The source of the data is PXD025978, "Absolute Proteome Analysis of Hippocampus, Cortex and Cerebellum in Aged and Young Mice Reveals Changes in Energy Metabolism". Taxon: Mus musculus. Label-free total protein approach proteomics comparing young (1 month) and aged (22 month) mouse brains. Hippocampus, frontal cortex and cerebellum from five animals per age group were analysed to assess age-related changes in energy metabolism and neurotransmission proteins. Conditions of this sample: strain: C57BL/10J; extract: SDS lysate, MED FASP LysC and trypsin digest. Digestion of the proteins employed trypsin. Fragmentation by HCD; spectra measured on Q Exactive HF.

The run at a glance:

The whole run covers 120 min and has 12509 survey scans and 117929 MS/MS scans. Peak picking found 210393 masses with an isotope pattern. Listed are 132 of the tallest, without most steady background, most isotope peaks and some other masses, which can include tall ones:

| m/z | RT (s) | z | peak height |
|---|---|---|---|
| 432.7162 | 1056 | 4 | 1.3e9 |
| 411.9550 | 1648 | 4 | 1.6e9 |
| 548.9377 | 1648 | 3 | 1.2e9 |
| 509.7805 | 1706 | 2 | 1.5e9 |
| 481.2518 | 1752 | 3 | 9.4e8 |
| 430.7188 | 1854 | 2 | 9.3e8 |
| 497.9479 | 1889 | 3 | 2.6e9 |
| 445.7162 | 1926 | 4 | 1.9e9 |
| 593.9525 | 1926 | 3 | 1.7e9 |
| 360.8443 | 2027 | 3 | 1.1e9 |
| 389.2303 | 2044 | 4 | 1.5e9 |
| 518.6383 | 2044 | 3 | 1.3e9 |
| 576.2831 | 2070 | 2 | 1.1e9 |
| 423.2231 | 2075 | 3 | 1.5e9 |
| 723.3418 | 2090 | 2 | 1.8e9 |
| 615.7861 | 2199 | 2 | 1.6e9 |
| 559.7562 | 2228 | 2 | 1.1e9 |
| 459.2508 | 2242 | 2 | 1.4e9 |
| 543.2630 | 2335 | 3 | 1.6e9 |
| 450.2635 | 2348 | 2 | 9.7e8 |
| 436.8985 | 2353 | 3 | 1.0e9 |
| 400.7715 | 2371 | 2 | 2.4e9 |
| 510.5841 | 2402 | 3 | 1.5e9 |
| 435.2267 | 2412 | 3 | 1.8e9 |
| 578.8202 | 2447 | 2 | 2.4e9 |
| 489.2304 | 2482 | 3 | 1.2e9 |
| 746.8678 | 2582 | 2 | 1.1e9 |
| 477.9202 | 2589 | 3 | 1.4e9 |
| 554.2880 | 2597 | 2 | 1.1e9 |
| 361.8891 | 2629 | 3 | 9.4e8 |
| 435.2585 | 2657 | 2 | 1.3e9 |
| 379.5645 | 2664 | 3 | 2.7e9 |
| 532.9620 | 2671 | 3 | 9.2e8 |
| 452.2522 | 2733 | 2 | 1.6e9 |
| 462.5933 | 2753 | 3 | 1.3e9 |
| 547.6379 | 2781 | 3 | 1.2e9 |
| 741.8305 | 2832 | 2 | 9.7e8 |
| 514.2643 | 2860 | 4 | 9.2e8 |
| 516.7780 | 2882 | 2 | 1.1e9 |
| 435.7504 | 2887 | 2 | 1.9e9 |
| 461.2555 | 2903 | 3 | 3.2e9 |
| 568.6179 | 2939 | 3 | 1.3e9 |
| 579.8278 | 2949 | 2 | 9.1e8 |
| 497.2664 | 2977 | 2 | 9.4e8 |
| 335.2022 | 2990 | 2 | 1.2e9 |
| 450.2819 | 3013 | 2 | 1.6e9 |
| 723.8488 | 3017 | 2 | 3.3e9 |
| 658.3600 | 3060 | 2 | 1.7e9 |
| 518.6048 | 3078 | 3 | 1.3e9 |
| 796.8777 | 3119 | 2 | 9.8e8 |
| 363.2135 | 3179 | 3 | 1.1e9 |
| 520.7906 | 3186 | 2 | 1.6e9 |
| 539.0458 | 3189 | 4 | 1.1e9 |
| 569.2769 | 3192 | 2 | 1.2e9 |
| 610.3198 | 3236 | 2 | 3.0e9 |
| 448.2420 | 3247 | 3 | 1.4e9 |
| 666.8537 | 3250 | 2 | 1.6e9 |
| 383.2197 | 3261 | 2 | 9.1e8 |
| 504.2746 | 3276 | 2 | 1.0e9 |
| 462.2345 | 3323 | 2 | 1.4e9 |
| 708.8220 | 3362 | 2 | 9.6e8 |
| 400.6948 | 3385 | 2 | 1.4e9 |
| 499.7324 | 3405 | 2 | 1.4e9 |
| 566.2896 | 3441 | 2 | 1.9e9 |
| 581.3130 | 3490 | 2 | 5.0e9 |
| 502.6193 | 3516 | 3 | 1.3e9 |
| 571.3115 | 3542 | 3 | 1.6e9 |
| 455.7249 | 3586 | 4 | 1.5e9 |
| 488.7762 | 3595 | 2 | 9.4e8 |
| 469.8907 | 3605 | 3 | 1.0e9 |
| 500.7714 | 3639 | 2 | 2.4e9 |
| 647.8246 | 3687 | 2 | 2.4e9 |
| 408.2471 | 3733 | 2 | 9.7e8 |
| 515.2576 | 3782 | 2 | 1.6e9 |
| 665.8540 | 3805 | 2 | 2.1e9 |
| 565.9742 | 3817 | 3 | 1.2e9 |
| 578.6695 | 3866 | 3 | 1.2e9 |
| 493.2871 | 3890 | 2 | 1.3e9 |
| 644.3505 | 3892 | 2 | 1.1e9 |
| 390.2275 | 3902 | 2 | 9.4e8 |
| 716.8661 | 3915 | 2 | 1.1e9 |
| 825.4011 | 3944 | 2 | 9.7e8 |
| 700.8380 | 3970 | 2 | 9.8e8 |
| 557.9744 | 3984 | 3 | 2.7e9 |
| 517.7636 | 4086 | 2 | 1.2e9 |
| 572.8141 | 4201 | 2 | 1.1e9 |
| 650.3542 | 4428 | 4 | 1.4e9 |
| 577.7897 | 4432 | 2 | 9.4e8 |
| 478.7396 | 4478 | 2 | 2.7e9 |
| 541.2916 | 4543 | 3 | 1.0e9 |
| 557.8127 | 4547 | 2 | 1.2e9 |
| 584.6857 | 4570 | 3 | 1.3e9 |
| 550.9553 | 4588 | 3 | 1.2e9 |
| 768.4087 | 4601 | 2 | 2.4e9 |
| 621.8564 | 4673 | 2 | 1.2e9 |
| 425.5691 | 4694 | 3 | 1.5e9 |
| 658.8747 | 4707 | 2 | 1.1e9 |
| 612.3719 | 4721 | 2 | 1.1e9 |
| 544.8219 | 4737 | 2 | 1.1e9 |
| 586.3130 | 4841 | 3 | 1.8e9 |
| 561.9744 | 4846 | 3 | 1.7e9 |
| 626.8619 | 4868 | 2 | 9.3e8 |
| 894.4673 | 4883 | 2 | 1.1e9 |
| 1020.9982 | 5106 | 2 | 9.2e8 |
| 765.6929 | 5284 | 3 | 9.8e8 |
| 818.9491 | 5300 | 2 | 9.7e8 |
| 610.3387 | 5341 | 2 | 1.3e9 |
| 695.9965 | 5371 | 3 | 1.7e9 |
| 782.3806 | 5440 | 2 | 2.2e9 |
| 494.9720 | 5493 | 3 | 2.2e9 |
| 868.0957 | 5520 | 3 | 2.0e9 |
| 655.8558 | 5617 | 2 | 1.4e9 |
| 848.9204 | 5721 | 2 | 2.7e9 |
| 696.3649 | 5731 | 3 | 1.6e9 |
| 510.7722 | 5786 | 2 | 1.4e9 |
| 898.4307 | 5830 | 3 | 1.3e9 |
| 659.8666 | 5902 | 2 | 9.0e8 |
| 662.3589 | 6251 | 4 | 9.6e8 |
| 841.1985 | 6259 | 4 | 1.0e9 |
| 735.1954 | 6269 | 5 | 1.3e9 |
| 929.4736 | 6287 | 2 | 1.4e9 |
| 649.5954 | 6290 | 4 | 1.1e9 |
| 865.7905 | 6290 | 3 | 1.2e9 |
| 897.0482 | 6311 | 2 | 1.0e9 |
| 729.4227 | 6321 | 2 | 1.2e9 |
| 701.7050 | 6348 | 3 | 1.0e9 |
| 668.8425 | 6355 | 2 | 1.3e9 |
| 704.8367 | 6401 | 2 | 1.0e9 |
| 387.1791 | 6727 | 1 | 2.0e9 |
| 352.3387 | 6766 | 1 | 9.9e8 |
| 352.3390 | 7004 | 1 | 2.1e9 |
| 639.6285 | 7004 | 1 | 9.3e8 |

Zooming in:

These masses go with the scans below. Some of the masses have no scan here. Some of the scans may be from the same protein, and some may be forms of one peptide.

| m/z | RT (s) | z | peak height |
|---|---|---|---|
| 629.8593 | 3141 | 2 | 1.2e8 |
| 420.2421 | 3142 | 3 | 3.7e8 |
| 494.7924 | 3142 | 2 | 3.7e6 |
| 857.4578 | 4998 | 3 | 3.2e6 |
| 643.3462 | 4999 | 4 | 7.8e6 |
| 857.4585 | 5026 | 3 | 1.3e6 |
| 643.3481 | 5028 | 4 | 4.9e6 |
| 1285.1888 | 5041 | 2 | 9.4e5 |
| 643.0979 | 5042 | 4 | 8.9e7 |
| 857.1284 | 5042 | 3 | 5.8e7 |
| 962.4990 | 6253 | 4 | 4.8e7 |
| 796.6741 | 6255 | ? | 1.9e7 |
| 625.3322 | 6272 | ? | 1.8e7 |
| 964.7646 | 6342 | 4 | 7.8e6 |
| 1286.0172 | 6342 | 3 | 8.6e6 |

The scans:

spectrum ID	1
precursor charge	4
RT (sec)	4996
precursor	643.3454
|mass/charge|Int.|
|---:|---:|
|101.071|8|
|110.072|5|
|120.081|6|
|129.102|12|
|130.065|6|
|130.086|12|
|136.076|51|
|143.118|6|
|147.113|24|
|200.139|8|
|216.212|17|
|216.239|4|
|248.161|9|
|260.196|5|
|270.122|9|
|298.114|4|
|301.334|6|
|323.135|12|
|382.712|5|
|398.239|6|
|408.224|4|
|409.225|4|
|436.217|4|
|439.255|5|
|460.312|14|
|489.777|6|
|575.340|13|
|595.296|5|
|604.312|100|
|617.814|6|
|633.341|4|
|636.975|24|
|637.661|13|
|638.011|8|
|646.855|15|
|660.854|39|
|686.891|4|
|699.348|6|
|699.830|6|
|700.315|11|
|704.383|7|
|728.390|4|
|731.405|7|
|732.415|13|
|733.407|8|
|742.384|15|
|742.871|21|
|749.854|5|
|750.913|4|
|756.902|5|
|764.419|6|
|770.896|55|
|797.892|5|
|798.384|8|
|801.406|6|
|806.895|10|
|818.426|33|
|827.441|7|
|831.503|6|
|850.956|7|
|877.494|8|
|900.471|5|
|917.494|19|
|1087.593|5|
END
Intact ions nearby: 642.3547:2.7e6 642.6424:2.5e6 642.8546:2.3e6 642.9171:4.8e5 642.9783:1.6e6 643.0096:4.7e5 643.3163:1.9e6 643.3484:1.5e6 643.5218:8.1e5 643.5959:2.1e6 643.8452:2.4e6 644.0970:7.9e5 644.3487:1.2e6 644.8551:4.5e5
Leading candidate: NLRVGSHITGGDIYGIVNEN[Deamidated]SLIK
Probability correct: 98%
Close rivals: none found
Source protein: V-type proton ATPase catalytic subunit A (Atp6v1a, P50516)
Matched peaks: [(147.113, "y1 +K"), (260.196, "y2 +I"), (460.312, "y4 +SL"), (575.340, "y5 +N[Deamidated]"), (704.383, "y6 +E"), (818.426, "y7 +N"), (917.494, "y8 +V"), (1087.593, "y10 +GI"), (764.419, "b7"), (382.712, "b7(2+)"), (877.494, "b8 +I"), (439.255, "b8(2+)"), (489.777, "b9(2+) +T"), (604.312, "b12(2+) +GGD"), (660.854, "b13(2+) +I"), (742.384, "b14(2+) +Y"), (770.896, "b15(2+) +G"), (827.441, "b16(2+) +I"), (129.102, "y1-18"), (130.086, "y1-17"), (801.406, "y7-17"), (900.471, "y8-17"), (200.139, "a2"), (110.072, "imm H"), (136.076, "imm Y")]

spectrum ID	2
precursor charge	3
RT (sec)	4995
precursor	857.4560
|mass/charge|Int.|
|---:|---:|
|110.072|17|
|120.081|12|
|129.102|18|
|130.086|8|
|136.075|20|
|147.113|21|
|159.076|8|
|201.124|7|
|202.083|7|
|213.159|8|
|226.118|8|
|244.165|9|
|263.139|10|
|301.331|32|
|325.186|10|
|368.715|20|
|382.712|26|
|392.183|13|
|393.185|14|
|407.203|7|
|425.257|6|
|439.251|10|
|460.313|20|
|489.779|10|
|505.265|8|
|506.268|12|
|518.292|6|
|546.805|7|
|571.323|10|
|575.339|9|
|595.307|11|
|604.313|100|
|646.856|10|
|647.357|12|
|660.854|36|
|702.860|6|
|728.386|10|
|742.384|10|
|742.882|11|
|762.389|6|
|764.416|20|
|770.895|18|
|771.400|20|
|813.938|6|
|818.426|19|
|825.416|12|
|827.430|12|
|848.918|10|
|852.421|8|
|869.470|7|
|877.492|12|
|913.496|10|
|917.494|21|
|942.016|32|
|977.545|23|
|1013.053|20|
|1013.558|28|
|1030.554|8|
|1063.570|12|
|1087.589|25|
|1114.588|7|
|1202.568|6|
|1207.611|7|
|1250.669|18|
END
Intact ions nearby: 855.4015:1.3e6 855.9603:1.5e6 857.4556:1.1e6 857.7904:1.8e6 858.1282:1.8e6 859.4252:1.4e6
The same neutral mass as scan 1, at another charge and at about the same time. Recurring here: that scan's b15(2+), b16(2+), y1, y4, y5, y7, y8 and y10.
Leading candidate: NLRVGSHITGGDIYGIVNEN[Deamidated]SLIK
Probability correct: 95%
Close rivals: none found
Source protein: V-type proton ATPase catalytic subunit A (Atp6v1a, P50516)
Matched peaks: [(147.113, "y1 +K"), (460.313, "y4 +SLI"), (575.339, "y5 +N[Deamidated]"), (818.426, "y7 +NE"), (917.494, "y8 +V"), (1087.589, "y10 +GI"), (1250.669, "y11 +Y"), (764.416, "b7"), (382.712, "b7(2+)"), (877.492, "b8 +I"), (439.251, "b8(2+)"), (489.779, "b9(2+) +T"), (518.292, "b10(2+) +G"), (546.805, "b11(2+) +G"), (1207.611, "b12 +D"), (604.313, "b12(2+)"), (660.854, "b13(2+) +I"), (742.384, "b14(2+) +Y"), (770.895, "b15(2+) +G"), (827.430, "b16(2+) +I"), (129.102, "y1-18"), (130.086, "y1-17"), (1013.558, "y9-17"), (595.307, "b12-18(2+)"), (762.389, "b15-17(2+)"), (159.076, "int. TG"), (201.124, "int. SL"), (213.159, "int. IV"), (392.183, "int. DIY"), (110.072, "imm H"), (136.075, "imm Y"), (742.882, "b14(2+) M+1"), (771.400, "b15(2+) M+1")]

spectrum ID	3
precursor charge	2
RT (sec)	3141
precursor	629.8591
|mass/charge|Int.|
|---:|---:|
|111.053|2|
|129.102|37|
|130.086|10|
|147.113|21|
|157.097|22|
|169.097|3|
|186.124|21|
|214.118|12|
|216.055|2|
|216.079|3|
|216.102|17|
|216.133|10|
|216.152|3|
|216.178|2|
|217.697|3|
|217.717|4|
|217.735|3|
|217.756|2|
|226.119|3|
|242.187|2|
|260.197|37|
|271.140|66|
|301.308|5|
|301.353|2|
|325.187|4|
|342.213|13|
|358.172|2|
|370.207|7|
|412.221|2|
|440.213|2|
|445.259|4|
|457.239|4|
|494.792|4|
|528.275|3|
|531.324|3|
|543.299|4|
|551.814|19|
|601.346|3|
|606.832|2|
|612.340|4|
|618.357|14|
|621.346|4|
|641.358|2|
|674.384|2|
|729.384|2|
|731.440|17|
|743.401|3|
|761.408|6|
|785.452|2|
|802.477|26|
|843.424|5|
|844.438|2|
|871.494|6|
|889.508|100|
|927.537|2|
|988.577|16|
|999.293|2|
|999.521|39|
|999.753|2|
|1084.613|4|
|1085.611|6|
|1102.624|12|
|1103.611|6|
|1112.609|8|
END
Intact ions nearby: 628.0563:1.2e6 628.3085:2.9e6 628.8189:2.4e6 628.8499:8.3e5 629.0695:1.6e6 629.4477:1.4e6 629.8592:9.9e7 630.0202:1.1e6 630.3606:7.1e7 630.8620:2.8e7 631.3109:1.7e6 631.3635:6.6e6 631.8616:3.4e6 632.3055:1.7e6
Leading candidate: GVNVSALSRDIK
Probability correct: 99%
Close rivals: none found
Source protein: V-type proton ATPase catalytic subunit A (Atp6v1a, P50516)
Matched peaks: [(147.113, "y1 +K"), (260.197, "y2 +I"), (531.324, "y4 +RD"), (618.357, "y5 +S"), (731.440, "y6 +L"), (802.477, "y7 +A"), (889.508, "y8 +S"), (445.259, "y8(2+)"), (988.577, "y9 +V"), (494.792, "y9(2+)"), (1102.624, "y10 +N"), (551.814, "y10(2+)"), (601.346, "y11(2+) +V"), (157.097, "b2 +GV"), (271.140, "b3 +N"), (370.207, "b4 +V"), (457.239, "b5 +S"), (528.275, "b6 +A"), (641.358, "b7 +L"), (999.521, "b10 +SRD"), (1112.609, "b11 +I"), (130.086, "y1-17"), (242.187, "y2-18"), (785.452, "y7-17"), (871.494, "y8-18"), (1084.613, "y10-18"), (543.299, "y10-17(2+)"), (440.213, "b5-17"), (129.102, "a2"), (342.213, "a4"), (621.346, "parent-17(2+)"), (186.124, "int. VN-28"), (214.118, "int. VN")]

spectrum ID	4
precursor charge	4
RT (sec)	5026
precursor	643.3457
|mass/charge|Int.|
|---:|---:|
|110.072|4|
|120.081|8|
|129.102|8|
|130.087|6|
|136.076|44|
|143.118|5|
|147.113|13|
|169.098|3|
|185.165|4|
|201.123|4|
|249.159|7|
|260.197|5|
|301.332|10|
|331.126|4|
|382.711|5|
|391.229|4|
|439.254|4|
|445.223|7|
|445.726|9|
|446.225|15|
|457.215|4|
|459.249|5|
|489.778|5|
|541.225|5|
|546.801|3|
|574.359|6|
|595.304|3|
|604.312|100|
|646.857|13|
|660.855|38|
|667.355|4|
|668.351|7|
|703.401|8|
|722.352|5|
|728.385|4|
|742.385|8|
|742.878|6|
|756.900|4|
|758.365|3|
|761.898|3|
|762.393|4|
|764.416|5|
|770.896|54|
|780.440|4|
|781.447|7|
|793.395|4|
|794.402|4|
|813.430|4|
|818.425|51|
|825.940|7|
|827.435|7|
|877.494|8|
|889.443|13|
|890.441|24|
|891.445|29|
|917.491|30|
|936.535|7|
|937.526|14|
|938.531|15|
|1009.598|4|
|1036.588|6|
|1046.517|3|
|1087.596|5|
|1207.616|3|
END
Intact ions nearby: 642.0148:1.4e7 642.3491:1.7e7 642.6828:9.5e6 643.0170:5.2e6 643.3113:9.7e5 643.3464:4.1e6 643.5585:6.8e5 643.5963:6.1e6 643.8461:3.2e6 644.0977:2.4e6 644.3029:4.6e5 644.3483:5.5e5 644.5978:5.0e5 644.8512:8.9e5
The same precursor as scan 1. A modification may sit on another residue here, which would move the fragments between the two sites. Recurring here: that scan's b14(2+), b15(2+), b16(2+), y1, y2, y7, y8 and y10.
Leading candidate: NLRVGSHITGGDIYGIVN[Deamidated]ENSLIK
Probability correct: 98%
Close rivals: none found
Source protein: V-type proton ATPase catalytic subunit A (Atp6v1a, P50516)
Matched peaks: [(147.113, "y1 +K"), (260.197, "y2 +I"), (574.359, "y5 +NSL"), (703.401, "y6 +E"), (818.425, "y7 +N[Deamidated]"), (917.491, "y8 +V"), (459.249, "y8(2+)"), (1087.596, "y10 +GI"), (764.416, "b7"), (382.711, "b7(2+)"), (877.494, "b8 +I"), (439.254, "b8(2+)"), (489.778, "b9(2+) +T"), (546.801, "b11(2+) +GG"), (1207.616, "b12 +D"), (604.312, "b12(2+)"), (660.855, "b13(2+) +I"), (742.385, "b14(2+) +Y"), (770.896, "b15(2+) +G"), (827.435, "b16(2+) +I"), (129.102, "y1-18"), (130.087, "y1-17"), (595.304, "b12-18(2+)"), (761.898, "b15-18(2+)"), (201.123, "int. SL"), (331.126, "int. ENS"), (110.072, "imm H"), (136.076, "imm Y"), (762.393, "b15-18(2+) M+1")]

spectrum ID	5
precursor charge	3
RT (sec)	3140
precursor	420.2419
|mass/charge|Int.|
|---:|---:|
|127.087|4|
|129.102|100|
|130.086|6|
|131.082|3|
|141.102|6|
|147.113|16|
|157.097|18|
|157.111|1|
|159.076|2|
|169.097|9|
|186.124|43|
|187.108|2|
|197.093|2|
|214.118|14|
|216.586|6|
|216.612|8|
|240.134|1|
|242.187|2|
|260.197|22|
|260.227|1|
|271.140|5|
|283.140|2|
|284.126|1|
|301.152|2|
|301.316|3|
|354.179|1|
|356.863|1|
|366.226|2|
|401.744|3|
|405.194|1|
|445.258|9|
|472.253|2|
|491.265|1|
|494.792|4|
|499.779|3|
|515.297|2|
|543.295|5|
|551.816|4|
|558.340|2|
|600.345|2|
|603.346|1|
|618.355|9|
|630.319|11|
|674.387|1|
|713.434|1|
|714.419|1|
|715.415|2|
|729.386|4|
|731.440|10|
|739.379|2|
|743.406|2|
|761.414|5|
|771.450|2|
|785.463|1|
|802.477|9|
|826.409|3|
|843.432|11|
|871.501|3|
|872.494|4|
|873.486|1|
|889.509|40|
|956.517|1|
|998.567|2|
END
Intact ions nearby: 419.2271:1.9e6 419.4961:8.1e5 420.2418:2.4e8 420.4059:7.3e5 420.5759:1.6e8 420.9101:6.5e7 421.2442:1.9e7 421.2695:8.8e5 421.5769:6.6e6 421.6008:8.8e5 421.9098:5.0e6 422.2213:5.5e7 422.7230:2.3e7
Same neutral mass as scan 3, in a different charge state and at about the same time. Shared peaks include that scan's y2, y5, y6, y7, y8, y8(2+), y9(2+) and y10(2+).
Leading candidate: GVNVSALSRDIK
Probability correct: 99%
Close rivals: none found
Source protein: V-type proton ATPase catalytic subunit A (Atp6v1a, P50516)
Matched peaks: [(147.113, "y1 +K"), (260.197, "y2 +I"), (618.355, "y5 +SRD"), (731.440, "y6 +L"), (366.226, "y6(2+)"), (802.477, "y7 +A"), (401.744, "y7(2+)"), (889.509, "y8 +S"), (445.258, "y8(2+)"), (494.792, "y9(2+) +V"), (551.816, "y10(2+) +N"), (157.097, "b2 +GV"), (271.140, "b3 +N"), (130.086, "y1-17"), (242.187, "y2-18"), (600.345, "y5-18"), (713.434, "y6-18"), (714.419, "y6-17"), (871.501, "y8-18"), (129.102, "a2"), (131.082, "int. SA-28"), (159.076, "int. SA"), (169.097, "int. VS-18"), (186.124, "int. VN-28"), (187.108, "int. VS"), (214.118, "int. VN"), (283.140, "int. NVS-18"), (301.152, "int. NVS"), (472.253, "int. LSRD")]

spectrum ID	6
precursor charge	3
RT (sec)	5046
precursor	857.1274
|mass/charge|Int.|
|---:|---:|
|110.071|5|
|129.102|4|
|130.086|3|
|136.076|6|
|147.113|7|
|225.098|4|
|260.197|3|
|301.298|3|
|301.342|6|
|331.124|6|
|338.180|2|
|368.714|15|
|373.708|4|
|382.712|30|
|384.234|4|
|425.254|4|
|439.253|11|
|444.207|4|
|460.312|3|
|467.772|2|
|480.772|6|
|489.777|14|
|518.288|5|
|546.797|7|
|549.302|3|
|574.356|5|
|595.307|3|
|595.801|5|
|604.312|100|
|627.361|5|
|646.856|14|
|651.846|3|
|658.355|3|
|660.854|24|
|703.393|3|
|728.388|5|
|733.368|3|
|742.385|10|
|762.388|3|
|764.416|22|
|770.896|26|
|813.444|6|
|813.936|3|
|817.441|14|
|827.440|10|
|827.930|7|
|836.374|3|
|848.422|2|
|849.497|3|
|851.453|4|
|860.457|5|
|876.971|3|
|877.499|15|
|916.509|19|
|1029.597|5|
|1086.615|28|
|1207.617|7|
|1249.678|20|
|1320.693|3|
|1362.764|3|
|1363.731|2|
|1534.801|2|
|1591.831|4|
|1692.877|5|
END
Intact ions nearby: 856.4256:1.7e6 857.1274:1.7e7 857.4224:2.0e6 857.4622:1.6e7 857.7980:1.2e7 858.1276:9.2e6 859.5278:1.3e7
Compared with scan 2, this peptide measures about 0.99 Da lighter. The peaks in common include scan 2's b12, b12(2+), b13(2+), b14(2+), b15(2+), b16(2+), y1 and y4. Shifted by that mass: scan 2's y5 to 574.356, y7 to 817.441, y8 to 916.509, y10 to 1086.615, y11 to 1249.678.
Leading candidate: NLRVGSHITGGDIYGIVNENSLIK
Probability correct: 99%
Close rivals: none found
Source protein: V-type proton ATPase catalytic subunit A (Atp6v1a, P50516)
Matched peaks: [(147.113, "y1 +K"), (260.197, "y2 +I"), (460.312, "y4 +SL"), (574.356, "y5 +N"), (703.393, "y6 +E"), (817.441, "y7 +N"), (916.509, "y8 +V"), (1029.597, "y9 +I"), (1086.615, "y10 +G"), (1249.678, "y11 +Y"), (1362.764, "y12 +I"), (1534.801, "y14 +GD"), (1591.831, "y15 +G"), (1692.877, "y16 +T"), (384.234, "b3 +NLR"), (627.361, "b6 +VGS"), (764.416, "b7 +H"), (382.712, "b7(2+)"), (877.499, "b8 +I"), (439.253, "b8(2+)"), (489.777, "b9(2+) +T"), (518.288, "b10(2+) +G"), (546.797, "b11(2+) +G"), (1207.617, "b12 +D"), (604.312, "b12(2+)"), (1320.693, "b13 +I"), (660.854, "b13(2+)"), (742.385, "b14(2+) +Y"), (770.896, "b15(2+) +G"), (827.440, "b16(2+) +I"), (876.971, "b17(2+) +V"), (129.102, "y1-18"), (130.086, "y1-17"), (373.708, "b7-18(2+)"), (480.772, "b9-18(2+)"), (595.307, "b12-18(2+)"), (595.801, "b12-17(2+)"), (651.846, "b13-18(2+)"), (762.388, "b15-17(2+)"), (851.453, "parent-17(3+)"), (225.098, "int. SH"), (331.124, "int. ENS"), (338.180, "int. SHI"), (444.207, "int. ENSL"), (110.071, "imm H"), (136.076, "imm Y")]

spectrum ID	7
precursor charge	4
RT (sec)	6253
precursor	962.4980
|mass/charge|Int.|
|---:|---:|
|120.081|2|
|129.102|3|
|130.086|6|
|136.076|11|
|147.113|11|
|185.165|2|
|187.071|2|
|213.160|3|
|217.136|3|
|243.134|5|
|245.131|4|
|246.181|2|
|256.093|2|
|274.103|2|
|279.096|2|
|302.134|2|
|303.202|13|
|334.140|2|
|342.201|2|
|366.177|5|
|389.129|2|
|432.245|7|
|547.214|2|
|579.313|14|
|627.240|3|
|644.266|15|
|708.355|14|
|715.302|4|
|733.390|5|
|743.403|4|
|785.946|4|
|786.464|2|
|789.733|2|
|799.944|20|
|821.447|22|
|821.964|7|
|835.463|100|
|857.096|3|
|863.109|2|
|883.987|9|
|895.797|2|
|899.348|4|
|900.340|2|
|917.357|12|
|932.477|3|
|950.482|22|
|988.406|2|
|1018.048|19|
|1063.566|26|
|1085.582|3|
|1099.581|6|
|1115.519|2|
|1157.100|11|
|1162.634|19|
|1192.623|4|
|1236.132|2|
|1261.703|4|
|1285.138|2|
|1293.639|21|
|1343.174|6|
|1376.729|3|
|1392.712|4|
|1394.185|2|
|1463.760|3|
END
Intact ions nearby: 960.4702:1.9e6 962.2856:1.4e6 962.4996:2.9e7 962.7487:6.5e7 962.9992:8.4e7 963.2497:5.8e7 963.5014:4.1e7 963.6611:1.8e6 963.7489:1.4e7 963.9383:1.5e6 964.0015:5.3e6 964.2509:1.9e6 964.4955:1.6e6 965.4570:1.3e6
Leading candidate: IMLPPRNRGSVTYIAPPGNYDASDVVLELEFEGVK
Probability correct: 99%
Close rivals: none found
Source protein: V-type proton ATPase catalytic subunit A (Atp6v1a, P50516)
Matched peaks: [(147.113, "y1 +K"), (246.181, "y2 +V"), (303.202, "y3 +G"), (432.245, "y4 +E"), (579.313, "y5 +F"), (708.355, "y6 +E"), (821.447, "y7 +L"), (950.482, "y8 +E"), (1063.566, "y9 +L"), (1162.634, "y10 +V"), (1261.703, "y11 +V"), (1376.729, "y12 +D"), (1463.760, "y13 +S"), (245.131, "b2 +IM"), (743.403, "b13(2+)"), (799.944, "b14(2+) +I"), (835.463, "b15(2+) +A"), (883.987, "b16(2+) +P"), (1018.048, "b19(2+) +PGN"), (1099.581, "b20(2+) +Y"), (733.390, "b20(3+)"), (1157.100, "b21(2+) +D"), (1236.132, "b23(2+) +AS"), (1293.639, "b24(2+) +D"), (1343.174, "b25(2+) +V"), (1392.712, "b26(2+) +V"), (129.102, "y1-18"), (130.086, "y1-17"), (932.477, "y8-18"), (1285.138, "b24-17(2+)"), (217.136, "a2"), (185.165, "int. VL-28"), (187.071, "int. DA"), (213.160, "int. VL"), (243.134, "int. LE"), (256.093, "int. DAS-18"), (274.103, "int. DAS"), (279.096, "int. YD"), (302.134, "int. SDV"), (334.140, "int. FEG"), (342.201, "int. VLE"), (366.177, "int. PPGN"), (389.129, "int. DASD"), (547.214, "int. PGNYD"), (644.266, "int. PPGNYD"), (120.081, "imm F"), (136.076, "imm Y")]

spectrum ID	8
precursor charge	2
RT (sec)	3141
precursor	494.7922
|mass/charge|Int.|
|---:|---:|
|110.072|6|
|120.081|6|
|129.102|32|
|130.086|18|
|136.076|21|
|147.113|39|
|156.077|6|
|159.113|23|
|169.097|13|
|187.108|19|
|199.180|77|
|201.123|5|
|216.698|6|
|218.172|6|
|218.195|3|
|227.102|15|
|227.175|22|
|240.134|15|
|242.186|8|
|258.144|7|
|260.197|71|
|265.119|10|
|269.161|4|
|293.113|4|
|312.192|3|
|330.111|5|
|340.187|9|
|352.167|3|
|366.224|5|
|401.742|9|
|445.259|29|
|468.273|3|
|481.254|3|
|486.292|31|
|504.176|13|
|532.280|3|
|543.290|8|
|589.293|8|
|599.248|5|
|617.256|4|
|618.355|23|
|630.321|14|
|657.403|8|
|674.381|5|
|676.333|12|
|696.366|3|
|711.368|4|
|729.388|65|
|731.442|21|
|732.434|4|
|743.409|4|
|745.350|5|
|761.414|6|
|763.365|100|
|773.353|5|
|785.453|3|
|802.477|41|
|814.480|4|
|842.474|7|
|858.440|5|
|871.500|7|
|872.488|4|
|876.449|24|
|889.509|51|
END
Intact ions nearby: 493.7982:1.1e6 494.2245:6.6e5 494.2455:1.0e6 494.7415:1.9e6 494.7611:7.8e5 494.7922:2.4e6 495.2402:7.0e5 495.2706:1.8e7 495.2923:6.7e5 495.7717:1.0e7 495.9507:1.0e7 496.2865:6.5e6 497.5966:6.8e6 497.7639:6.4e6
Against scan 3, this peptide measures about 270.13 Da lighter. The two peak together, so the shorter may have broken off the longer in the ion source. The peaks in common include scan 3's y1, y2, y5, y6, y7, y8 and y8(2+). Shifted by that mass: that scan's b5 to 187.108 (b2 here), b6 to 258.144 (b3 here), b10 to 729.388 (b7 here), b11 to 842.474 (b8 here).
Leading candidate: VSALSRDIK
Probability correct: 99%
Close rivals: none found
Source protein: V-type proton ATPase catalytic subunit A (Atp6v1a, P50516)
Matched peaks: [(147.113, "y1 +K"), (260.197, "y2 +I"), (618.355, "y5 +SRD"), (731.442, "y6 +L"), (366.224, "y6(2+)"), (802.477, "y7 +A"), (401.742, "y7(2+)"), (889.509, "y8 +S"), (445.259, "y8(2+)"), (187.108, "b2 +VS"), (258.144, "b3 +A"), (729.388, "b7"), (842.474, "b8 +I"), (129.102, "y1-18"), (130.086, "y1-17"), (242.186, "y2-18"), (785.453, "y7-17"), (871.500, "y8-18"), (872.488, "y8-17"), (169.097, "b2-18"), (240.134, "b3-18"), (159.113, "a2"), (814.480, "a8"), (201.123, "int. LS")]

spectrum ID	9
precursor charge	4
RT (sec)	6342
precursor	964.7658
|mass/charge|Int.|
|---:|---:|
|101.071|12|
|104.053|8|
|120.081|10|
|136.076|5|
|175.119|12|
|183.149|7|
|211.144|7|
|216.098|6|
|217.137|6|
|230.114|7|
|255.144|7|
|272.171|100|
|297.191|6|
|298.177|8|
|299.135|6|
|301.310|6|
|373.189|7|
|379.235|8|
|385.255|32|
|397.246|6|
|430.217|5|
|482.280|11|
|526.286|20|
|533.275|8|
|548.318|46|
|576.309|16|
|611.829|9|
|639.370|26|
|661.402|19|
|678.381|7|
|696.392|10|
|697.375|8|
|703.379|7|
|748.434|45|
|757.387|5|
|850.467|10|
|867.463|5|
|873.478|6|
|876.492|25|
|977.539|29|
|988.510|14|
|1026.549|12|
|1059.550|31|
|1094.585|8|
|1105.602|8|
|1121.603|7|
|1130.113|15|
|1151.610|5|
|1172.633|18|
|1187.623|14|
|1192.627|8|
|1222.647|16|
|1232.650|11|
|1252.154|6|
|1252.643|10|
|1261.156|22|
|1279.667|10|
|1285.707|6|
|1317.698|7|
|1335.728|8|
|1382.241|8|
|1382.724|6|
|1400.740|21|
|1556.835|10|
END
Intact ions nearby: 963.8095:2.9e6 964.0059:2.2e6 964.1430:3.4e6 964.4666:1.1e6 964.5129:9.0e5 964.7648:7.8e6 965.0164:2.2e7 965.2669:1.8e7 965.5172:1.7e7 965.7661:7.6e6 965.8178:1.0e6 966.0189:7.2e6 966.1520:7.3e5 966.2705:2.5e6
Leading candidate: PLSVELGPGIMGAIFDGIQRPLSDISSQTQSIYIPR
Probability correct: 99%
Close rivals: none found
Source protein: V-type proton ATPase catalytic subunit A (Atp6v1a, P50516)
Matched peaks: [(175.119, "y1 +R"), (272.171, "y2 +P"), (385.255, "y3 +I"), (548.318, "y4 +Y"), (661.402, "y5 +I"), (748.434, "y6 +S"), (876.492, "y7 +Q"), (977.539, "y8 +T"), (1105.602, "y9 +Q"), (1192.627, "y10 +S"), (1279.667, "y11 +S"), (1130.113, "y20(2+)"), (1187.623, "y21(2+) +D"), (1261.156, "y22(2+) +F"), (1317.698, "y23(2+) +I"), (211.144, "b2 +PL"), (298.177, "b3 +S"), (397.246, "b4 +V"), (526.286, "b5 +E"), (639.370, "b6 +L"), (696.392, "b7 +G"), (850.467, "b9 +PG"), (1094.585, "b11 +IM"), (1151.610, "b12 +G"), (1222.647, "b13 +A"), (1335.728, "b14 +I"), (1026.549, "b20(2+)"), (1232.650, "b24(2+)"), (255.144, "y2-17"), (1121.603, "y20-17(2+)"), (1252.154, "y22-18(2+)"), (1252.643, "y22-17(2+)"), (379.235, "b4-18"), (678.381, "b7-18"), (183.149, "a2"), (216.098, "int. SQ"), (230.114, "int. QT"), (373.189, "int. IMGA"), (101.071, "imm Q"), (104.053, "imm M"), (120.081, "imm F"), (136.076, "imm Y")]

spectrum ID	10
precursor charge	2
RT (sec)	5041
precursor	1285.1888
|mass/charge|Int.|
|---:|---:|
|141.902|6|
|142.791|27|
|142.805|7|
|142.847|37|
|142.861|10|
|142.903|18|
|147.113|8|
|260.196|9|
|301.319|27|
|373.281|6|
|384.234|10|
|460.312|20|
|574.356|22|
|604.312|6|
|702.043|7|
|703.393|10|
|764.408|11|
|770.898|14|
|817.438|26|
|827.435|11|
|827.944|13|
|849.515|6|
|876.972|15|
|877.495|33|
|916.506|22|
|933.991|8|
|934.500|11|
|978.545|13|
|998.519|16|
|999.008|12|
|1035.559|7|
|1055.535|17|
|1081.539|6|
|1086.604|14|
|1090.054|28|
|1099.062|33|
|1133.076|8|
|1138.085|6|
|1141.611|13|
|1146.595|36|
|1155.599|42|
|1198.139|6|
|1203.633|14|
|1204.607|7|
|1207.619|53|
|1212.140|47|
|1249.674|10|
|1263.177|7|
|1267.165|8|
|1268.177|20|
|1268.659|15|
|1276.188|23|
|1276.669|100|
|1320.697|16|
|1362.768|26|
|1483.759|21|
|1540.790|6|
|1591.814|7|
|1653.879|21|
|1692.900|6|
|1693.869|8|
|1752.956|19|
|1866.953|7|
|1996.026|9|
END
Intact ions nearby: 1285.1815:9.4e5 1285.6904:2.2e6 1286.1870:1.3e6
Same neutral mass as scan 6, at another charge and at about the same time. Recurring here: that scan's y6, y7, y8, y10, y11, y12, y15 and y16.
Leading candidate: NLRVGSHITGGDIYGIVNENSLIK
Probability correct: 99%
Close rivals: none found
Source protein: V-type proton ATPase catalytic subunit A (Atp6v1a, P50516)
Matched peaks: [(147.113, "y1 +K"), (260.196, "y2 +I"), (373.281, "y3 +L"), (460.312, "y4 +S"), (574.356, "y5 +N"), (703.393, "y6 +E"), (817.438, "y7 +N"), (916.506, "y8 +V"), (1086.604, "y10 +GI"), (1249.674, "y11 +Y"), (1362.768, "y12 +I"), (1591.814, "y15 +GGD"), (1692.900, "y16 +T"), (384.234, "b3 +NLR"), (764.408, "b7"), (877.495, "b8 +I"), (978.545, "b9 +T"), (1035.559, "b10 +G"), (1207.619, "b12 +GD"), (604.312, "b12(2+)"), (1320.697, "b13 +I"), (1483.759, "b14 +Y"), (1540.790, "b15 +G"), (770.898, "b15(2+)"), (1653.879, "b16 +I"), (827.435, "b16(2+)"), (1752.956, "b17 +V"), (876.972, "b17(2+)"), (1866.953, "b18 +N"), (933.991, "b18(2+)"), (1996.026, "b19 +E"), (998.519, "b19(2+)"), (1055.535, "b20(2+) +N"), (1099.062, "b21(2+) +S"), (1155.599, "b22(2+) +L"), (1212.140, "b23(2+) +I"), (1090.054, "b21-18(2+)"), (1146.595, "b22-18(2+)"), (1203.633, "b23-17(2+)"), (1276.188, "parent-18(2+)"), (1276.669, "parent-17(2+)"), (934.500, "b18(2+) M+1")]

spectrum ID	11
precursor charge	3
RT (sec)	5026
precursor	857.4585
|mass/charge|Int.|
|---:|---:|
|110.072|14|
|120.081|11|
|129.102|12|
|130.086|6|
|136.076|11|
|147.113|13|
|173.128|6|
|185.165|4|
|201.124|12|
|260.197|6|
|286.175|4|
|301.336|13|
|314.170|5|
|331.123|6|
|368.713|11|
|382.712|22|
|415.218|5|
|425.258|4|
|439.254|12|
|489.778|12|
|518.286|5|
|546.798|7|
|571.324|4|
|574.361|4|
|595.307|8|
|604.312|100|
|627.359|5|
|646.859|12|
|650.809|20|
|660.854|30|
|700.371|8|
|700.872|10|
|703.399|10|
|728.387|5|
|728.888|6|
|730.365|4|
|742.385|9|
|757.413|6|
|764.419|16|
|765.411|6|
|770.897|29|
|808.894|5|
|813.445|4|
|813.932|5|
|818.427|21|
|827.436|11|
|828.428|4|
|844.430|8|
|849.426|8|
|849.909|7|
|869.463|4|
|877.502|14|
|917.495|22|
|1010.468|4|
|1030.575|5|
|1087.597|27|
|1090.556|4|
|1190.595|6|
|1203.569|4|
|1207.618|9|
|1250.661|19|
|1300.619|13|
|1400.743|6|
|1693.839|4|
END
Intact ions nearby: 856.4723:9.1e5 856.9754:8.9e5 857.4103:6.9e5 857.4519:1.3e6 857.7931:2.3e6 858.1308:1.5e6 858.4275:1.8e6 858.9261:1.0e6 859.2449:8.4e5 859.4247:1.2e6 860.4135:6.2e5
Same neutral mass as scan 4, at another charge and at about the same time. Shared peaks include that scan's b16(2+), y1, y2, y5, y6, y7, y8 and y10.
Leading candidate: NLRVGSHITGGDIYGIVN[Deamidated]ENSLIK
Probability correct: 98%
Close rivals: none found
Source protein: V-type proton ATPase catalytic subunit A (Atp6v1a, P50516)
Matched peaks: [(147.113, "y1 +K"), (260.197, "y2 +I"), (574.361, "y5 +NSL"), (703.399, "y6 +E"), (818.427, "y7 +N[Deamidated]"), (917.495, "y8 +V"), (1030.575, "y9 +I"), (1087.597, "y10 +G"), (1250.661, "y11 +Y"), (627.359, "b6"), (764.419, "b7 +H"), (382.712, "b7(2+)"), (877.502, "b8 +I"), (439.254, "b8(2+)"), (489.778, "b9(2+) +T"), (518.286, "b10(2+) +G"), (546.798, "b11(2+) +G"), (1207.618, "b12 +D"), (604.312, "b12(2+)"), (660.854, "b13(2+) +I"), (742.385, "b14(2+) +Y"), (770.897, "b15(2+) +G"), (827.436, "b16(2+) +I"), (129.102, "y1-18"), (130.086, "y1-17"), (1190.595, "b12-17"), (595.307, "b12-18(2+)"), (173.128, "int. SL-28"), (201.124, "int. SL"), (331.123, "int. ENS"), (110.072, "imm H"), (136.076, "imm Y")]

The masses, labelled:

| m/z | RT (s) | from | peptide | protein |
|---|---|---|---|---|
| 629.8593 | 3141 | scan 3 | GVNVSALSRDIK | Atp6v1a |
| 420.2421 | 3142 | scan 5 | GVNVSALSRDIK | Atp6v1a |
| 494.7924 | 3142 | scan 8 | VSALSRDIK | Atp6v1a |
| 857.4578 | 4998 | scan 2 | NLRVGSHITGGDIYGIVNEN[Deamidated]SLIK | Atp6v1a |
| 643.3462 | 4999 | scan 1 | NLRVGSHITGGDIYGIVNEN[Deamidated]SLIK | Atp6v1a |
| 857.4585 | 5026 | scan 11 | NLRVGSHITGGDIYGIVN[Deamidated]ENSLIK | Atp6v1a |
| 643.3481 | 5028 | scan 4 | NLRVGSHITGGDIYGIVN[Deamidated]ENSLIK | Atp6v1a |
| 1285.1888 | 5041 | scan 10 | NLRVGSHITGGDIYGIVNENSLIK | Atp6v1a |
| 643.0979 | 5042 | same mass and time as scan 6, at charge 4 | NLRVGSHITGGDIYGIVNENSLIK | Atp6v1a |
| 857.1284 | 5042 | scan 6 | NLRVGSHITGGDIYGIVNENSLIK | Atp6v1a |
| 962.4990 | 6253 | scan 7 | IMLPPRNRGSVTYIAPPGNYDASDVVLELEFEGVK | Atp6v1a |
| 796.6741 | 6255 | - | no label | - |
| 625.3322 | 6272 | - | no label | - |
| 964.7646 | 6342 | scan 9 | PLSVELGPGIMGAIFDGIQRPLSDISSQTQSIYIPR | Atp6v1a |
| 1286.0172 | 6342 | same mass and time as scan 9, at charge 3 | PLSVELGPGIMGAIFDGIQRPLSDISSQTQSIYIPR | Atp6v1a |

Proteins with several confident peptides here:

- Scans 1, 2, 3, 4, 5, 6, 7, 8, 9, 10 and 11: 5 peptides of V-type proton ATPase catalytic subunit A (Atp6v1a, P50516). These scans cover residues 85-132, 140-163 and 166-200 of its 617 residues.